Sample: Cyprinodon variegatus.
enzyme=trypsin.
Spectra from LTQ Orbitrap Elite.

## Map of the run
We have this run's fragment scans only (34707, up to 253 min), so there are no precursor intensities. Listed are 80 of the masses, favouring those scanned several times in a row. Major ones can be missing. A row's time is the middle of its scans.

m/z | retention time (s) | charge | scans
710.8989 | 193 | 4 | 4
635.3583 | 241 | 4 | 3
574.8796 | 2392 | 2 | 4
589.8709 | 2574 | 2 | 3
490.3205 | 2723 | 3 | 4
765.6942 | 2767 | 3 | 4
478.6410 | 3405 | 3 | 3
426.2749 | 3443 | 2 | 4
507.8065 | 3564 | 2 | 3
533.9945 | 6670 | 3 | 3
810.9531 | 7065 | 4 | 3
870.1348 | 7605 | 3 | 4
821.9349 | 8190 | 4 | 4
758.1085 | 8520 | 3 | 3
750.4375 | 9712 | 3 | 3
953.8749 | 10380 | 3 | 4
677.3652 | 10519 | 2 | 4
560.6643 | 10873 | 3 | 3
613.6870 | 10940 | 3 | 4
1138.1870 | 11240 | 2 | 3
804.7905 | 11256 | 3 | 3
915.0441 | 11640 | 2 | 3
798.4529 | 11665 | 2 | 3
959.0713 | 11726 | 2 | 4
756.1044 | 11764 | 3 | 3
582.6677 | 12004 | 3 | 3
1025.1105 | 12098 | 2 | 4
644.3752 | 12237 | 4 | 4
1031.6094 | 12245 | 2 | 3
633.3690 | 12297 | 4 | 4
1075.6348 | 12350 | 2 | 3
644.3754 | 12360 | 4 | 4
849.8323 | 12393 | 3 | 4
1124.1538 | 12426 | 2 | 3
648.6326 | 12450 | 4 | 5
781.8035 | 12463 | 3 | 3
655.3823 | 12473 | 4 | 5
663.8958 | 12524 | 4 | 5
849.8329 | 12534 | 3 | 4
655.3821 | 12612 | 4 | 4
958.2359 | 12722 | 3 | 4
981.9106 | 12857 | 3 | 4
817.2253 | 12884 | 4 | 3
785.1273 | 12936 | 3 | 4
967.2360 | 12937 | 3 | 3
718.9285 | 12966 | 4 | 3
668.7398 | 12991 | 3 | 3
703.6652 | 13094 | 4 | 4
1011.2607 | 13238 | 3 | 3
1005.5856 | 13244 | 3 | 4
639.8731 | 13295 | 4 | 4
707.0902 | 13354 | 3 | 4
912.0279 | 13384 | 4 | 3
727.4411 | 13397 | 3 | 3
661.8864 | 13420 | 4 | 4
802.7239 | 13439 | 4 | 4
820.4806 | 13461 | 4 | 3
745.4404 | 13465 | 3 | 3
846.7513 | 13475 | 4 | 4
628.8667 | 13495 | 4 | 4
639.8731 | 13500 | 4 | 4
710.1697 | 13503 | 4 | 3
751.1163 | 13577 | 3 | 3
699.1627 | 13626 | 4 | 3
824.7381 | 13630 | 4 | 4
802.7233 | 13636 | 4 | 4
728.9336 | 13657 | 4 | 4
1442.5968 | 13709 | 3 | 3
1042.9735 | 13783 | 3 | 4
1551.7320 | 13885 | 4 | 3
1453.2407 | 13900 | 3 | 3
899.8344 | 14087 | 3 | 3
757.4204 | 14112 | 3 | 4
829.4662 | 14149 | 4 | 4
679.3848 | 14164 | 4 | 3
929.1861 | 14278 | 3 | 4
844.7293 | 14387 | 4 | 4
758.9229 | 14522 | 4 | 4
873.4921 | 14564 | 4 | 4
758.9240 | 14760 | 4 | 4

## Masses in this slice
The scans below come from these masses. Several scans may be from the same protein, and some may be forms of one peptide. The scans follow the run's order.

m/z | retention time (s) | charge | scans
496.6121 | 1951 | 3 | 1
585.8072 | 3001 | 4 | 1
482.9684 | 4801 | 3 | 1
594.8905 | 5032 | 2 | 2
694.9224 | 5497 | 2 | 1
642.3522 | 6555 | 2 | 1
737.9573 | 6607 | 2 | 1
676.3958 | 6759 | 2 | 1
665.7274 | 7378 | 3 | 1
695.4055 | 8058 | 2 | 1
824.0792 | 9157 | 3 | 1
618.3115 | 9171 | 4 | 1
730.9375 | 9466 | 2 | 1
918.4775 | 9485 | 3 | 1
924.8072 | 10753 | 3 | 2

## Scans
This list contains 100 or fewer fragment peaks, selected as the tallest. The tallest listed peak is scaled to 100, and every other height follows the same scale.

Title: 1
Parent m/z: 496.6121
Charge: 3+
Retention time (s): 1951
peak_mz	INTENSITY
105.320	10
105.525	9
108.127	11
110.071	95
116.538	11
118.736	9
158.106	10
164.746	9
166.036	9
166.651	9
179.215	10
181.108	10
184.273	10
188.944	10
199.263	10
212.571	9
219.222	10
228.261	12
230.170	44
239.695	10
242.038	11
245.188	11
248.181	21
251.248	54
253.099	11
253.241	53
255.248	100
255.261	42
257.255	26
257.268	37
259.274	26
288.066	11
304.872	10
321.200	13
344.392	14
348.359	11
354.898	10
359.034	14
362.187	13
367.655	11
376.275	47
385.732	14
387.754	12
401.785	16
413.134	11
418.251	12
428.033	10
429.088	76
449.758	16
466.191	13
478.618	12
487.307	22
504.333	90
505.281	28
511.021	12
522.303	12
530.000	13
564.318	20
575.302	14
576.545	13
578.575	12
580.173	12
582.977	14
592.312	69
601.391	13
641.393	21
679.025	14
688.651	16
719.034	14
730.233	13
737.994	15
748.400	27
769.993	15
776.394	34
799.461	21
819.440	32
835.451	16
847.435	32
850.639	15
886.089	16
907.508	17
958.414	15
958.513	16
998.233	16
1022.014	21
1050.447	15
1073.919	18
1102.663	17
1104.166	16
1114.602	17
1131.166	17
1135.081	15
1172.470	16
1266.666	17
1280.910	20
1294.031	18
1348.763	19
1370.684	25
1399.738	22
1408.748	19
Fragment assignments:
m/z 376.275: y1 +K[TMT6plex]
m/z 504.333: y2 +Q
m/z 641.393: y3 +H
m/z 321.200: y3(2+)
m/z 799.461: y5 +SA
m/z 418.251: b2 +[TMT6plex]-TS
m/z 505.281: b3 +S
m/z 592.312: b4 +S
m/z 776.394: b6 +PS
m/z 847.435: b7 +A
m/z 487.307: y2-17
m/z 564.318: a4
m/z 748.400: a6
m/z 819.440: a7
m/z 110.071: H immonium
m/z 230.170: tag ion
Best hit: [TMT6plex]-TSSSPSAHQK[TMT6plex] (0.99)

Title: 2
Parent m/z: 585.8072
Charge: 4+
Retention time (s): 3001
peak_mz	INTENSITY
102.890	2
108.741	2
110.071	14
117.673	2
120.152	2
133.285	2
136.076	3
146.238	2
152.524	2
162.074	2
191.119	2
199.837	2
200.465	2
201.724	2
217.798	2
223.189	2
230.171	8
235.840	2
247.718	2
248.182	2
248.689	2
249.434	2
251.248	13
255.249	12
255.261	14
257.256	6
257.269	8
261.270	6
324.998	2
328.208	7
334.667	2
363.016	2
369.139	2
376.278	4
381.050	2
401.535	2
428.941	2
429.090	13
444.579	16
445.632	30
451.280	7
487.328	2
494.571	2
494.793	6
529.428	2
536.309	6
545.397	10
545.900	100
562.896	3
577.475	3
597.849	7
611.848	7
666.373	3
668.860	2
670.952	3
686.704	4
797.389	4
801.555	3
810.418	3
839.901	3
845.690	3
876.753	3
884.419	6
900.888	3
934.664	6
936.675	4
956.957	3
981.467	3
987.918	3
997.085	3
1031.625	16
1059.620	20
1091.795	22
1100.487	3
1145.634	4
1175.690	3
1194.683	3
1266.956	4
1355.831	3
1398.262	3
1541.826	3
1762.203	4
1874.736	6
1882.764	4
Fragment assignments:
m/z 376.278: y1 +K[TMT6plex]
m/z 536.309: y2 +C[Carbamidomethyl]
m/z 797.389: y4 +C[Carbamidomethyl]T
m/z 884.419: y5 +S
m/z 981.467: y6 +P
m/z 451.280: b4(2+)
m/z 494.793: b5(2+) +S
m/z 1059.620: b6 +A
m/z 611.848: b7(2+) +Y
m/z 1031.625: a6
m/z 110.071: H immonium
m/z 136.076: Y immonium
m/z 230.171: tag ion
Best hit: [TMT6plex]-QK[TMT6plex]ADSAYHPSC[Carbamidomethyl]TC[Carbamidomethyl]K[TMT6plex] (0.99)

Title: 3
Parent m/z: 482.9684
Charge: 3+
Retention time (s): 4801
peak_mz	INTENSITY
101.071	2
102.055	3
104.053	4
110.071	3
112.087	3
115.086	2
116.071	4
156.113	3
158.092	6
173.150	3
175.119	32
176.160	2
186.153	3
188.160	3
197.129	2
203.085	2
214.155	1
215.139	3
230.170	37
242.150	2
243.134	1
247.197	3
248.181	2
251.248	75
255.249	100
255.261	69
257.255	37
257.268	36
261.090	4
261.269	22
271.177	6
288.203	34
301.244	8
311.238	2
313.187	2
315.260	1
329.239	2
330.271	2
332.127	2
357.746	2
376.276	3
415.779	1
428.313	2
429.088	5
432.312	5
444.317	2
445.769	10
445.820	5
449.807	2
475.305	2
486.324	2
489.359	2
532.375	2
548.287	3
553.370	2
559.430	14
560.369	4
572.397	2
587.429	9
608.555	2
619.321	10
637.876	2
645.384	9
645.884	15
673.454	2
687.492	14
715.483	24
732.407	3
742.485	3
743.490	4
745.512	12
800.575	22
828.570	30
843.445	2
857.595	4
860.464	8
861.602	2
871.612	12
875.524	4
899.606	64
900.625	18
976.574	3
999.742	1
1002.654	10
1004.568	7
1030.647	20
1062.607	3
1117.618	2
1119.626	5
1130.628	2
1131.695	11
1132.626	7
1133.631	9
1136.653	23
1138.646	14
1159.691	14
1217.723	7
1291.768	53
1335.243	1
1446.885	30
Fragment assignments:
m/z 175.119: y1 +R
m/z 288.203: y2 +I
m/z 548.287: y4 +ME
m/z 619.321: y5 +A
m/z 732.407: y6 +L
m/z 860.464: y7 +Q
m/z 587.429: b1 +[TMT6plex]-K[TMT6plex]
m/z 715.483: b2 +Q
m/z 828.570: b3 +L
m/z 899.606: b4 +A
m/z 1030.647: b5 +M
m/z 1159.691: b6 +E
m/z 158.092: y1-17
m/z 271.177: y2-17
m/z 843.445: y7-17
m/z 559.430: a1
m/z 687.492: a2
m/z 800.575: a3
m/z 871.612: a4
m/z 1002.654: a5
m/z 1131.695: a6
m/z 1446.885: precursor
m/z 313.187: int. QLA
m/z 332.127: int. AME
m/z 101.071: Q immonium
m/z 102.055: E immonium
m/z 104.053: M immonium
m/z 112.087: R-17 immonium
m/z 230.170: tag ion
Best hit: [TMT6plex]-K[TMT6plex]QLAMEIR (0.99)

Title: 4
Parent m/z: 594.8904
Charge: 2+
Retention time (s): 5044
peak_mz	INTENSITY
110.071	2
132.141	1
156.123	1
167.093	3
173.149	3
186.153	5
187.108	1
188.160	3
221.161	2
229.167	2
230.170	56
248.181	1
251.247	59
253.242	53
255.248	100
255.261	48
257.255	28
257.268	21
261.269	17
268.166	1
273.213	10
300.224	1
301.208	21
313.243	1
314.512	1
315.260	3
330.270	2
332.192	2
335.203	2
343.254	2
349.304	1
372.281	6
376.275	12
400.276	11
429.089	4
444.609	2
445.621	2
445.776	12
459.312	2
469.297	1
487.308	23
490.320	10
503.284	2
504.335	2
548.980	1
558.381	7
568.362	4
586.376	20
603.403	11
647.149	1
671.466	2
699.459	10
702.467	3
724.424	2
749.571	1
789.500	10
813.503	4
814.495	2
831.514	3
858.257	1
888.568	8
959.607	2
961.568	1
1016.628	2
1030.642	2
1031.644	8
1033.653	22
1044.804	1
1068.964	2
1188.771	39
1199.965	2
Fragment assignments:
m/z 376.275: y1 +K[TMT6plex]
m/z 490.320: y2 +N
m/z 603.403: y3 +I
m/z 702.467: y4 +V
m/z 789.500: y5 +S
m/z 888.568: y6 +V
m/z 301.208: b1 +[TMT6plex]-A
m/z 400.276: b2 +V
m/z 487.308: b3 +S
m/z 586.376: b4 +V
m/z 699.459: b5 +I
m/z 813.503: b6 +N
m/z 469.297: b3-18
m/z 568.362: b4-18
m/z 273.213: a1
m/z 372.281: a2
m/z 459.312: a3
m/z 558.381: a4
m/z 671.466: a5
m/z 1188.771: precursor
m/z 230.170: tag ion
Best hit: [TMT6plex]-AVSVINK[TMT6plex] (0.99)

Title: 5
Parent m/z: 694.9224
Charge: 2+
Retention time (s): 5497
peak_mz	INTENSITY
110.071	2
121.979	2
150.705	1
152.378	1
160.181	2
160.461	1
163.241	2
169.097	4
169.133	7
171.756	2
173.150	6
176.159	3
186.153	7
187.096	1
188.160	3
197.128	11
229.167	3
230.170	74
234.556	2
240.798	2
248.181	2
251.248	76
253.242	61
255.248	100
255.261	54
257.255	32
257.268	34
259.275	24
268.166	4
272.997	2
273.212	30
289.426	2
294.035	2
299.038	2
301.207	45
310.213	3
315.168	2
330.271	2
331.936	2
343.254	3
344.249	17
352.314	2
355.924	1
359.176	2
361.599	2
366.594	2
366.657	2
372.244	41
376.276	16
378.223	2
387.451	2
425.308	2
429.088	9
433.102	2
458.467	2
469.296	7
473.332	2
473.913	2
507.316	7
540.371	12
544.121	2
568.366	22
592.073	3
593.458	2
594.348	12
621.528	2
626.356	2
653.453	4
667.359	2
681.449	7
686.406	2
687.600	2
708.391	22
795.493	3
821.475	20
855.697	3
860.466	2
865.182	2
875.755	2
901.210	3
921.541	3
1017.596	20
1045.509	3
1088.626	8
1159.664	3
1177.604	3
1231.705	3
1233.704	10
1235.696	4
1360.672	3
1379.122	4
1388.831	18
Fragment assignments:
m/z 376.276: y1 +K[TMT6plex]
m/z 507.316: y2 +M
m/z 594.348: y3 +S
m/z 708.391: y4 +N
m/z 821.475: y5 +I
m/z 1017.596: y7 +PV
m/z 1088.626: y8 +A
m/z 301.207: b1 +[TMT6plex]-A
m/z 372.244: b2 +A
m/z 469.296: b3 +P
m/z 568.366: b4 +V
m/z 681.449: b5 +I
m/z 795.493: b6 +N
m/z 273.212: a1
m/z 344.249: a2
m/z 540.371: a4
m/z 653.453: a5
m/z 686.406: precursor-17(2+)
m/z 1388.831: precursor
m/z 268.166: int. APV
m/z 310.213: int. PVI
m/z 315.168: int. INS
m/z 230.170: tag ion
Best hit: [TMT6plex]-AAPVINSMK[TMT6plex] (0.99)

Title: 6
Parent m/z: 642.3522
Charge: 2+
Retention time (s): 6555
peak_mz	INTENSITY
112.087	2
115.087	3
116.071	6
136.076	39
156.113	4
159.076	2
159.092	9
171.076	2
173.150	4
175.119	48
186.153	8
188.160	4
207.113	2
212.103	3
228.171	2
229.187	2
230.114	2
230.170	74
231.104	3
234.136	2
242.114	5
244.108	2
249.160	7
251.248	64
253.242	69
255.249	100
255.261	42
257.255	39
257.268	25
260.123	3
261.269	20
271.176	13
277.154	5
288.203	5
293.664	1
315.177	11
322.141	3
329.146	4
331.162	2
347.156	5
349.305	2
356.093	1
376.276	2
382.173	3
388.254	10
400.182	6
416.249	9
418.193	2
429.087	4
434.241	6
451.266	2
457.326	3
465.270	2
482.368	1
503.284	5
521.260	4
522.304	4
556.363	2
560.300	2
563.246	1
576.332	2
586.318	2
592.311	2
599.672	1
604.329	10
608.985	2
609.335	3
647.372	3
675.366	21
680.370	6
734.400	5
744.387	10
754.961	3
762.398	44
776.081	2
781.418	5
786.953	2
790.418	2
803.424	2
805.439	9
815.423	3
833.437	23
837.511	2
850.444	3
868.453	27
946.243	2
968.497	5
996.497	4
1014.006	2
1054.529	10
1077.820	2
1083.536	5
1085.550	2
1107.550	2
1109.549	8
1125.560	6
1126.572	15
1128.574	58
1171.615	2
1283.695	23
Fragment assignments:
m/z 175.119: y1 +R
m/z 288.203: y2 +L
m/z 451.266: y3 +Y
m/z 522.304: y4 +A
m/z 609.335: y5 +S
m/z 680.370: y6 +A
m/z 781.418: y7 +T
m/z 868.453: y8 +S
m/z 416.249: b1 +[TMT6plex]-W
m/z 503.284: b2 +S
m/z 604.329: b3 +T
m/z 675.366: b4 +A
m/z 762.398: b5 +S
m/z 833.437: b6 +A
m/z 996.497: b7 +Y
m/z 271.176: y2-17
m/z 434.241: y3-17
m/z 592.311: y5-17
m/z 850.444: y8-18
m/z 586.318: b3-18
m/z 744.387: b5-18
m/z 815.423: b6-18
m/z 388.254: a1
m/z 576.332: a3
m/z 647.372: a4
m/z 734.400: a5
m/z 805.439: a6
m/z 968.497: a7
m/z 1283.695: precursor
m/z 212.103: int. ASA-18
m/z 230.114: int. ASA
m/z 242.114: int. STA-18
m/z 260.123: int. STA
m/z 322.141: int. SAY
m/z 331.162: int. TASA
m/z 347.156: int. STAS
m/z 112.087: R-17 immonium
m/z 136.076: Y immonium
m/z 159.092: W immonium
m/z 230.170: tag ion
Best hit: [TMT6plex]-WSTASAYLR (0.99)

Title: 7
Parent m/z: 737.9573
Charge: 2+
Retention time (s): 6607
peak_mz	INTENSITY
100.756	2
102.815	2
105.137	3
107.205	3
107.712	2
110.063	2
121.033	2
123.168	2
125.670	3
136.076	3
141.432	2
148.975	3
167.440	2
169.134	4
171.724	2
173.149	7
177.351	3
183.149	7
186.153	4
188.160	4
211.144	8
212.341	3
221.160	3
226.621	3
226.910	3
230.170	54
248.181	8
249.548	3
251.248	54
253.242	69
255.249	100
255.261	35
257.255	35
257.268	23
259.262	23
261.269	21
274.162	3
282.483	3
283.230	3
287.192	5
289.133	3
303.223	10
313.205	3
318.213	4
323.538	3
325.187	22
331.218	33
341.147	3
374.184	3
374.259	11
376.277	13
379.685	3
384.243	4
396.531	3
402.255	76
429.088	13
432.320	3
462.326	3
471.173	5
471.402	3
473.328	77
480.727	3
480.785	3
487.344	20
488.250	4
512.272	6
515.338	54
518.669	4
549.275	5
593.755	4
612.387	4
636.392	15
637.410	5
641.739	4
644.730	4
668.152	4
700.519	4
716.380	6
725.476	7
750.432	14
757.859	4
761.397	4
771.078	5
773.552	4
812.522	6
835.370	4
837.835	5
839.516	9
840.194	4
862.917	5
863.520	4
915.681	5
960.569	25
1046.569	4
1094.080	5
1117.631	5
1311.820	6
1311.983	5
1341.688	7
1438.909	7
Fragment assignments:
m/z 376.277: y1 +K[TMT6plex]
m/z 473.328: y2 +P
m/z 636.392: y3 +Y
m/z 750.432: y4 +N
m/z 863.520: y5 +I
m/z 960.569: y6 +P
m/z 480.785: y6(2+)
m/z 331.218: b1 +[TMT6plex]-T
m/z 402.255: b2 +A
m/z 515.338: b3 +L
m/z 612.387: b4 +P
m/z 725.476: b5 +I
m/z 839.516: b6 +N
m/z 384.243: b2-18
m/z 303.223: a1
m/z 374.259: a2
m/z 487.344: a3
m/z 325.187: int. PIN
m/z 488.250: int. PINY
m/z 136.076: Y immonium
m/z 230.170: tag ion
Best hit: [TMT6plex]-TALPINYPK[TMT6plex] (0.99)

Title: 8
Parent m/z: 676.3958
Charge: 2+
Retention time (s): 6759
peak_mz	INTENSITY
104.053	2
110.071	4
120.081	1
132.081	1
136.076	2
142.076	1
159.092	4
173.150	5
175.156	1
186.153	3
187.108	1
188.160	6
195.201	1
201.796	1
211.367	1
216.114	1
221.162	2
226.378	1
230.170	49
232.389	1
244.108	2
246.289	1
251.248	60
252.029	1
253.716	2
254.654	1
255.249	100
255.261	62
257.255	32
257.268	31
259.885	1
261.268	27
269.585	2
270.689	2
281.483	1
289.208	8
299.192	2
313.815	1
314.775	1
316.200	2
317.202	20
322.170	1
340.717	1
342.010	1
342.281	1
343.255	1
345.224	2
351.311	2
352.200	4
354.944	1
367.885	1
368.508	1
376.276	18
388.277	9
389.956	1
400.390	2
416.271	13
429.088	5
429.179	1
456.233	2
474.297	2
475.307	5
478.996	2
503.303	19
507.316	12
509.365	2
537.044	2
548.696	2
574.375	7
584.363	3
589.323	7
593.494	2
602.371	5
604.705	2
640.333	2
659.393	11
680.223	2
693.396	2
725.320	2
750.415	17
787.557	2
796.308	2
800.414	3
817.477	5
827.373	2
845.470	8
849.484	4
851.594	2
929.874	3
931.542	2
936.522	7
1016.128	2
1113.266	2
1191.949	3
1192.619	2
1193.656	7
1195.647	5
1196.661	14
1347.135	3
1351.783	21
Fragment assignments:
m/z 376.276: y1 +K[TMT6plex]
m/z 507.316: y2 +M
m/z 693.396: y3 +W
m/z 750.415: y4 +G
m/z 849.484: y5 +V
m/z 936.522: y6 +S
m/z 317.202: b1 +[TMT6plex]-S
m/z 416.271: b2 +V
m/z 503.303: b3 +S
m/z 602.371: b4 +V
m/z 659.393: b5 +G
m/z 845.470: b6 +W
m/z 584.363: b4-18
m/z 289.208: a1
m/z 388.277: a2
m/z 475.307: a3
m/z 574.375: a4
m/z 817.477: a6
m/z 1351.783: precursor
m/z 104.053: M immonium
m/z 159.092: W immonium
m/z 230.170: tag ion
Best hit: [TMT6plex]-SVSVGWMK[TMT6plex] (0.99)

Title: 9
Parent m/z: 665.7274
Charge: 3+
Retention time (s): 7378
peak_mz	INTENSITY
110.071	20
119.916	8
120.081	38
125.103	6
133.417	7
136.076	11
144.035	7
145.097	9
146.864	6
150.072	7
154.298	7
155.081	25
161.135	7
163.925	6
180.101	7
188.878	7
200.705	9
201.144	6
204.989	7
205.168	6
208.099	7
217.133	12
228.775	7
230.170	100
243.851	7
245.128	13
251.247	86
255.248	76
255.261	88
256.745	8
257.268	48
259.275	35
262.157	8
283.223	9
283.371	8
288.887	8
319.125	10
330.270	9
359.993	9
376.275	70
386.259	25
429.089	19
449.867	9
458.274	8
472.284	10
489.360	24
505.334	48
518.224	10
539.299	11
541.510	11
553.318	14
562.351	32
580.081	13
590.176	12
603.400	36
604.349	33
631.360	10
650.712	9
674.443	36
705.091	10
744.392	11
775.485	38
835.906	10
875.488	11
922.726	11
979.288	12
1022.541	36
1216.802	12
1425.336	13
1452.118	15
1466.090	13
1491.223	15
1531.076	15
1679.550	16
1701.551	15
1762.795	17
Fragment assignments:
m/z 376.275: y1 +K[TMT6plex]
m/z 489.360: y2 +L
m/z 603.400: y3 +N
m/z 674.443: y4 +A
m/z 775.485: y5 +T
m/z 505.334: b2 +FK[TMT6plex]
m/z 562.351: b3 +G
m/z 1022.541: b7
m/z 120.081: F immonium
m/z 230.170: tag ion
Best hit: FK[TMT6plex]GPFTDVVTANLK[TMT6plex] (0.99)

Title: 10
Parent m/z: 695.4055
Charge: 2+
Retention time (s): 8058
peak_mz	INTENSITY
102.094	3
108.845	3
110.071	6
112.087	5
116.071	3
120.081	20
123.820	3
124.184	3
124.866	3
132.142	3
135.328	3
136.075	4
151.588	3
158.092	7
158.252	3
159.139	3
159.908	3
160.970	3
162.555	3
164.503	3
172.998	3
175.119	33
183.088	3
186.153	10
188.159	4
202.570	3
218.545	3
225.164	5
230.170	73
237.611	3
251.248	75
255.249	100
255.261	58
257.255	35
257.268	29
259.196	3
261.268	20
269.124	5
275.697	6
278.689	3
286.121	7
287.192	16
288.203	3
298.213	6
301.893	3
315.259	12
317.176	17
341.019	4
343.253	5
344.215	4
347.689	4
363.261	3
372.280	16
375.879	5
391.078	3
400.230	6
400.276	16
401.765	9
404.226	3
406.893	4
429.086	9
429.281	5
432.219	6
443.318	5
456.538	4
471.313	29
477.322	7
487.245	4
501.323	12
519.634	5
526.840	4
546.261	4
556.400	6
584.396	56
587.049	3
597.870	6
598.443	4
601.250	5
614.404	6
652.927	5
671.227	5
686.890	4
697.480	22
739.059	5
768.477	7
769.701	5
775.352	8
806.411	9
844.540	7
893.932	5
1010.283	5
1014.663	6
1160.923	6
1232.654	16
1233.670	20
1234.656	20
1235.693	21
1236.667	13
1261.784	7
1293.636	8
Fragment assignments:
m/z 175.119: y1 +R
m/z 432.219: y3 +QE
m/z 546.261: y4 +N
m/z 806.411: y6 +IF
m/z 287.192: b1 +[TMT6plex]-G
m/z 400.276: b2 +L
m/z 471.313: b3 +A
m/z 584.396: b4 +L
m/z 697.480: b5 +I
m/z 844.540: b6 +F
m/z 158.092: y1-17
m/z 259.196: a1
m/z 372.280: a2
m/z 443.318: a3
m/z 556.400: a4
m/z 686.890: precursor-17(2+)
m/z 298.213: int. LAL
m/z 112.087: R-17 immonium
m/z 120.081: F immonium
m/z 230.170: tag ion
Best hit: [TMT6plex]-GLALIFNQER (0.99)

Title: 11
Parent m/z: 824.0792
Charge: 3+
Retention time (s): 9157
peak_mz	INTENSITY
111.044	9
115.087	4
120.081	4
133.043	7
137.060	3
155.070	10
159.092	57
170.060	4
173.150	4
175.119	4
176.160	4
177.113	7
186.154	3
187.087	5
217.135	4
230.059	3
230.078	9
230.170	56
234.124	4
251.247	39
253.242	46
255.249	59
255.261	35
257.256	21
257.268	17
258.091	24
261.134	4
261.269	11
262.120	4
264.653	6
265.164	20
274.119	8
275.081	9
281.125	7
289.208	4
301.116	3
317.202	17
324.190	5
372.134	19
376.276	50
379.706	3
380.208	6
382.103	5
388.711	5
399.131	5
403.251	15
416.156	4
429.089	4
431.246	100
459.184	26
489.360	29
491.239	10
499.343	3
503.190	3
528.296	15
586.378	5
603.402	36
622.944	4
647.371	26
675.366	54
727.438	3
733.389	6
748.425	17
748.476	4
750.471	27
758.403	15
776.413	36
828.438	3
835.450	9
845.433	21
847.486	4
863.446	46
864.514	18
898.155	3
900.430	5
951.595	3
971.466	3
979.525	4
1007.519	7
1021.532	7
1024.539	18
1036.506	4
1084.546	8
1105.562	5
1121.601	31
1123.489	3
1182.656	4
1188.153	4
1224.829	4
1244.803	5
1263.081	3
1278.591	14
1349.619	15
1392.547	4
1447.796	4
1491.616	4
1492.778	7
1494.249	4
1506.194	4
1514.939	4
Fragment assignments:
m/z 376.276: y1 +K[TMT6plex]
m/z 489.360: y2 +L
m/z 603.402: y3 +N
m/z 750.471: y4 +F
m/z 864.514: y5 +N
m/z 1024.539: y6 +C[Carbamidomethyl]
m/z 1121.601: y7 +P
m/z 317.202: b1 +[TMT6plex]-S
m/z 431.246: b2 +N
m/z 528.296: b3 +P
m/z 675.366: b4 +F
m/z 776.413: b5 +T
m/z 863.446: b6 +S
m/z 1278.591: b9 +WND
m/z 586.378: y3-17
m/z 847.486: y5-17
m/z 1007.519: y6-17
m/z 758.403: b5-18
m/z 845.433: b6-18
m/z 289.208: a1
m/z 403.251: a2
m/z 647.371: a4
m/z 835.450: a6
m/z 230.078: int. ND
m/z 234.124: int. NF-28
m/z 258.091: int. PC[Carbamidomethyl]
m/z 262.120: int. NF
m/z 274.119: int. SW
m/z 275.081: int. C[Carbamidomethyl]N
m/z 301.116: int. NDA
m/z 372.134: int. PC[Carbamidomethyl]N
m/z 416.156: int. WND
m/z 503.190: int. SWND
m/z 120.081: F immonium
m/z 133.043: C(cam) immonium
m/z 159.092: W immonium
m/z 230.170: tag ion
Best hit: [TMT6plex]-SNPFTSWNDAPC[Carbamidomethyl]NFNLK[TMT6plex] (0.99)

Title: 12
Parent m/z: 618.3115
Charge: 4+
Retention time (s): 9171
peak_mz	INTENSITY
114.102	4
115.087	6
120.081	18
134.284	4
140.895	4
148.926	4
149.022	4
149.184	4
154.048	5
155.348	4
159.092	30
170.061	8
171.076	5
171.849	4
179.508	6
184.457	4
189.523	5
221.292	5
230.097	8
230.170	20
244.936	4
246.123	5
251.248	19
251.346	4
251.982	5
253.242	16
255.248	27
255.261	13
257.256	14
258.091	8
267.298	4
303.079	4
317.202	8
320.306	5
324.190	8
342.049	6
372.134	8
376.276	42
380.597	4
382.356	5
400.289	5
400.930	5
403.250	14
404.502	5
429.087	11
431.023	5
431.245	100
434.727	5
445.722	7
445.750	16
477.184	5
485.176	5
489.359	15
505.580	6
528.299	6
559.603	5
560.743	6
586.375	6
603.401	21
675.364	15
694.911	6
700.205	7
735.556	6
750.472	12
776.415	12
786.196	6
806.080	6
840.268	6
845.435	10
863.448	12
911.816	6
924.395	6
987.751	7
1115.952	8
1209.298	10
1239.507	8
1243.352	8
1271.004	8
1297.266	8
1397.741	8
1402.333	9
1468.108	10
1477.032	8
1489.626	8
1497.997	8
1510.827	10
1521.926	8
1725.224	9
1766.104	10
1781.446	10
The same neutral mass as scan 11, in a different charge state and at about the same time. Recurring here: that scan's b3, b4, b5, b6, y1, y2, y3 and y4.
Fragment assignments:
m/z 376.276: y1 +K[TMT6plex]
m/z 489.359: y2 +L
m/z 603.401: y3 +N
m/z 750.472: y4 +F
m/z 317.202: b1 +[TMT6plex]-S
m/z 431.245: b2 +N
m/z 528.299: b3 +P
m/z 675.364: b4 +F
m/z 776.415: b5 +T
m/z 863.448: b6 +S
m/z 586.375: y3-17
m/z 845.435: b6-18
m/z 403.250: a2
m/z 372.134: int. PC[Carbamidomethyl]N
m/z 120.081: F immonium
m/z 159.092: W immonium
m/z 230.170: tag ion
Best hit: [TMT6plex]-SNPFTSWNDAPC[Carbamidomethyl]NFNLK[TMT6plex] (0.99)

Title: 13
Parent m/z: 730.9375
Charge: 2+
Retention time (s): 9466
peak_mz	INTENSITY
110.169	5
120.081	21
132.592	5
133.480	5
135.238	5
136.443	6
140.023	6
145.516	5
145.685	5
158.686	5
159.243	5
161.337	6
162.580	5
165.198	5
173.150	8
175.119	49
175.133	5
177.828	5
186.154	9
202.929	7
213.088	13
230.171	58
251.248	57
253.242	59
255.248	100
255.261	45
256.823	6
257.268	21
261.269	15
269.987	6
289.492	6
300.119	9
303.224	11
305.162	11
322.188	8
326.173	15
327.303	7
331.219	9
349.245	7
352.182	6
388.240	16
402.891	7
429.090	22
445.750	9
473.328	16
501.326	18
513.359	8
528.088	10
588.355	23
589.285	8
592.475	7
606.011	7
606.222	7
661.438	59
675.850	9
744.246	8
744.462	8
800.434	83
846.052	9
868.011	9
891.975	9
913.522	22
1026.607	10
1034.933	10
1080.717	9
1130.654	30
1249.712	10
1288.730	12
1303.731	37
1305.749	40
Fragment assignments:
m/z 175.119: y1 +R
m/z 322.188: y2 +F
m/z 661.438: y5 +LLL
m/z 1130.654: y10
m/z 331.219: b1 +[TMT6plex]-T
m/z 388.240: b2 +G
m/z 501.326: b3 +L
m/z 588.355: b4 +S
m/z 800.434: b6 +PD
m/z 913.522: b7 +L
m/z 1026.607: b8 +L
m/z 305.162: y2-17
m/z 303.224: a1
m/z 473.328: a3
m/z 300.119: int. SPD
m/z 326.173: int. PDL
m/z 120.081: F immonium
m/z 230.171: tag ion
Best hit: [TMT6plex]-TGLSPDLLLFR (0.99)

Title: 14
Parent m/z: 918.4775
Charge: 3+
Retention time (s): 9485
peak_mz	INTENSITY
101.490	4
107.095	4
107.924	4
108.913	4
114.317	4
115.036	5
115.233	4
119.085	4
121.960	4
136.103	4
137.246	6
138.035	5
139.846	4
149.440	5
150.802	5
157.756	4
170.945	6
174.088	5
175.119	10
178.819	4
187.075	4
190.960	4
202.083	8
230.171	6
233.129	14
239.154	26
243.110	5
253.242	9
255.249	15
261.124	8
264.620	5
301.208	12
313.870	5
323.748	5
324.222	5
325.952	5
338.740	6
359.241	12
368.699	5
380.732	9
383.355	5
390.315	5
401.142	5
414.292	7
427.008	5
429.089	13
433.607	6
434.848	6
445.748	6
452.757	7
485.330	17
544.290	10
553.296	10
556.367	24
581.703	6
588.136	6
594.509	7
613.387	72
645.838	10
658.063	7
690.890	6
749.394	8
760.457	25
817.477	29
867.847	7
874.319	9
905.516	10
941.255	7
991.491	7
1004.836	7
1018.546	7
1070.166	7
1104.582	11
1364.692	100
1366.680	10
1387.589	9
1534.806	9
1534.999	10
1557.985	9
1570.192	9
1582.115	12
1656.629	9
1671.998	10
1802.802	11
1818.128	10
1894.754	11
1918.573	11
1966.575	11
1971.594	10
Fragment assignments:
m/z 175.119: y1 +R
m/z 359.241: y3 +AL
m/z 749.394: y6 +NFE
m/z 991.491: y8 +NQ
m/z 1104.582: y9 +L
m/z 1364.692: y11 +PY
m/z 1534.806: y13 +AV
m/z 301.208: b1 +[TMT6plex]-A
m/z 414.292: b2 +L
m/z 485.330: b3 +A
m/z 556.367: b4 +A
m/z 613.387: b5 +G
m/z 760.457: b6 +F
m/z 817.477: b7 +G
m/z 1018.546: b9 +SN
m/z 174.088: int. SN-28
m/z 202.083: int. SN
m/z 233.129: int. PY-28
m/z 243.110: int. NQ
m/z 261.124: int. PY
m/z 230.171: tag ion
Best hit: [TMT6plex]-ALAAGFGSNSNAVPYLNQNFEALR (0.99)

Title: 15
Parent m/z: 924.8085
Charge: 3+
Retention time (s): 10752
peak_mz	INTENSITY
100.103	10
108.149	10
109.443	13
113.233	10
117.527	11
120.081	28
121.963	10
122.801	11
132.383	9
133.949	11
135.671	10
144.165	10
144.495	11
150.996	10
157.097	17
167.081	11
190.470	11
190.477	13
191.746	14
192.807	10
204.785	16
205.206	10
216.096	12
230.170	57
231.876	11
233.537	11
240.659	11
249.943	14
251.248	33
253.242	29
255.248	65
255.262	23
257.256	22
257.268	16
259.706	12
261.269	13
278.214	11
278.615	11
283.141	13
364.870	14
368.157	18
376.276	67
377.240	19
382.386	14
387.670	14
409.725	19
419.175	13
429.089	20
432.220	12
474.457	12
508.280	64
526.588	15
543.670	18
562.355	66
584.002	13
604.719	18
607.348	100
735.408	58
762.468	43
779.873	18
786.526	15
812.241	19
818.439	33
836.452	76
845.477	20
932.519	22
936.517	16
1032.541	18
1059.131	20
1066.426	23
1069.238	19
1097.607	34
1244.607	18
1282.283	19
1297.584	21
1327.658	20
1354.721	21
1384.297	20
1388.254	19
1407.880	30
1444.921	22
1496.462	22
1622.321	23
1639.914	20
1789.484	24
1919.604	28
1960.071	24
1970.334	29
Fragment assignments:
m/z 376.276: y1 +K[TMT6plex]
m/z 562.355: y2 +W
m/z 762.468: y4 +SL
m/z 377.240: b1 +[TMT6plex]-F
m/z 508.280: b2 +M
m/z 607.348: b3 +V
m/z 735.408: b4 +Q
m/z 836.452: b5 +T
m/z 818.439: b5-18
m/z 932.519: b6-17
m/z 120.081: F immonium
m/z 230.170: tag ion
Best hit: [TMT6plex]-FMVQTIFAPSNNSDNDSLWK[TMT6plex] (0.90)

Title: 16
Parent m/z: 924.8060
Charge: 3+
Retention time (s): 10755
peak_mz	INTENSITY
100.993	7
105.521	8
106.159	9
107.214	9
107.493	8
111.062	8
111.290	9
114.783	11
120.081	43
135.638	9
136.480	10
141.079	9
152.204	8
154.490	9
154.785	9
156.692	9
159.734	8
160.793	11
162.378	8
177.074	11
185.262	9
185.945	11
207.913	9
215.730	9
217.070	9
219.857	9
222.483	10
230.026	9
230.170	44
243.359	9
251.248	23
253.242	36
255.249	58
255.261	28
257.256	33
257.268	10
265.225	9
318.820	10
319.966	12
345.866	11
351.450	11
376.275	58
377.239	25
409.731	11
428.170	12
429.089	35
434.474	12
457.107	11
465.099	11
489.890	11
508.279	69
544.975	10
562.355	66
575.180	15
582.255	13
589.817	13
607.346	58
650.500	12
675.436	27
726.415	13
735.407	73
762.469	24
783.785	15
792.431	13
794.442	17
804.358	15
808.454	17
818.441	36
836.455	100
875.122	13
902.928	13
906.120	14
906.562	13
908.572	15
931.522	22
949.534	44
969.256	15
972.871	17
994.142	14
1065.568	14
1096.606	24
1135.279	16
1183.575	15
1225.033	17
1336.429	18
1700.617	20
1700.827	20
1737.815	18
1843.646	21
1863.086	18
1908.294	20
The same precursor as scan 15 and at about the same time. Shared peaks include scan 15's b1, b2, b3, b4, b5, y1, y2 and y4.
Fragment assignments:
m/z 376.275: y1 +K[TMT6plex]
m/z 562.355: y2 +W
m/z 675.436: y3 +L
m/z 762.469: y4 +S
m/z 377.239: b1 +[TMT6plex]-F
m/z 508.279: b2 +M
m/z 607.346: b3 +V
m/z 735.407: b4 +Q
m/z 836.455: b5 +T
m/z 949.534: b6 +I
m/z 1096.606: b7 +F
m/z 818.441: b5-18
m/z 931.522: b6-18
m/z 808.454: a5
m/z 120.081: F immonium
m/z 230.170: tag ion
Best hit: [TMT6plex]-FMVQTIFAPSNNSDNDSLWK[TMT6plex] (0.99)

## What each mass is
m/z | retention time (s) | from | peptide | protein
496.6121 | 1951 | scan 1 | [TMT6plex]-TSSSPSAHQK[TMT6plex] | Choline dehydrogenase (A0A3Q2FCK5)
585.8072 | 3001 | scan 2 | [TMT6plex]-QK[TMT6plex]ADSAYHPSC[Carbamidomethyl]TC[Carbamidomethyl]K[TMT6plex] | Choline dehydrogenase (A0A3Q2FCK5)
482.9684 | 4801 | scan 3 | [TMT6plex]-K[TMT6plex]QLAMEIR | CD209 antigen-like protein A (A0A3Q2G6W0)
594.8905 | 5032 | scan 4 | [TMT6plex]-AVSVINK[TMT6plex] | Arylsulfatase B (A0A3Q2CYZ2)
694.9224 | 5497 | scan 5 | [TMT6plex]-AAPVINSMK[TMT6plex] | Vesicle-associated membrane protein-associated protein A (A0A3Q2FG38)
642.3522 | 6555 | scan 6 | [TMT6plex]-WSTASAYLR | Choline dehydrogenase (A0A3Q2FCK5)
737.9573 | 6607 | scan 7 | [TMT6plex]-TALPINYPK[TMT6plex] | Arylsulfatase B (A0A3Q2CYZ2)
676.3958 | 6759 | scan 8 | [TMT6plex]-SVSVGWMK[TMT6plex] | Choline dehydrogenase (A0A3Q2FCK5)
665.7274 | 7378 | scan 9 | FK[TMT6plex]GPFTDVVTANLK[TMT6plex] | Vesicle-associated membrane protein-associated protein A (A0A3Q2FG38)
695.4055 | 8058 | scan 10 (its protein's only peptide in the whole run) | [TMT6plex]-GLALIFNQER | Caspase-6 (A0A3Q2DMY8) (rests on one peptide)
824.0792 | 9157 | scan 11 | [TMT6plex]-SNPFTSWNDAPC[Carbamidomethyl]NFNLK[TMT6plex] | CD209 antigen-like protein A (A0A3Q2G6W0)
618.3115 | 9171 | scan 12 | [TMT6plex]-SNPFTSWNDAPC[Carbamidomethyl]NFNLK[TMT6plex] | CD209 antigen-like protein A (A0A3Q2G6W0)
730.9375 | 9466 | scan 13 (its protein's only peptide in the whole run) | [TMT6plex]-TGLSPDLLLFR | Prune exopolyphosphatase (A0A3Q2CWS8) (rests on one peptide)
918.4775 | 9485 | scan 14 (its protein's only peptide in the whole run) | [TMT6plex]-ALAAGFGSNSNAVPYLNQNFEALR | Calpain 2, (m/II) large subunit b (A0A3Q2DV95) (rests on one peptide)
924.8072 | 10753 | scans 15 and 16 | [TMT6plex]-FMVQTIFAPSNNSDNDSLWK[TMT6plex] | Vesicle-associated membrane protein-associated protein A (A0A3Q2FG38)

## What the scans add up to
- Scans 1, 2, 6 and 8: 4 peptides of Choline dehydrogenase (A0A3Q2FCK5). These scans cover residues 39-48, 249-257, 440-447 and 515-528 of its 605 residues.
- Scans 3, 11 and 12: 2 peptides of CD209 antigen-like protein A (A0A3Q2G6W0). These scans cover residues 109-116 and 279-295 of its 306 residues.
- Scans 4 and 7: 2 peptides of Arylsulfatase B (A0A3Q2CYZ2). These scans cover residues 206-212 and 498-506 of its 523 residues.
- Scans 5, 9, 15 and 16: 3 peptides of Vesicle-associated membrane protein-associated protein A (A0A3Q2FG38). These scans cover residues 18-31, 88-107 and 139-147 of its 241 residues.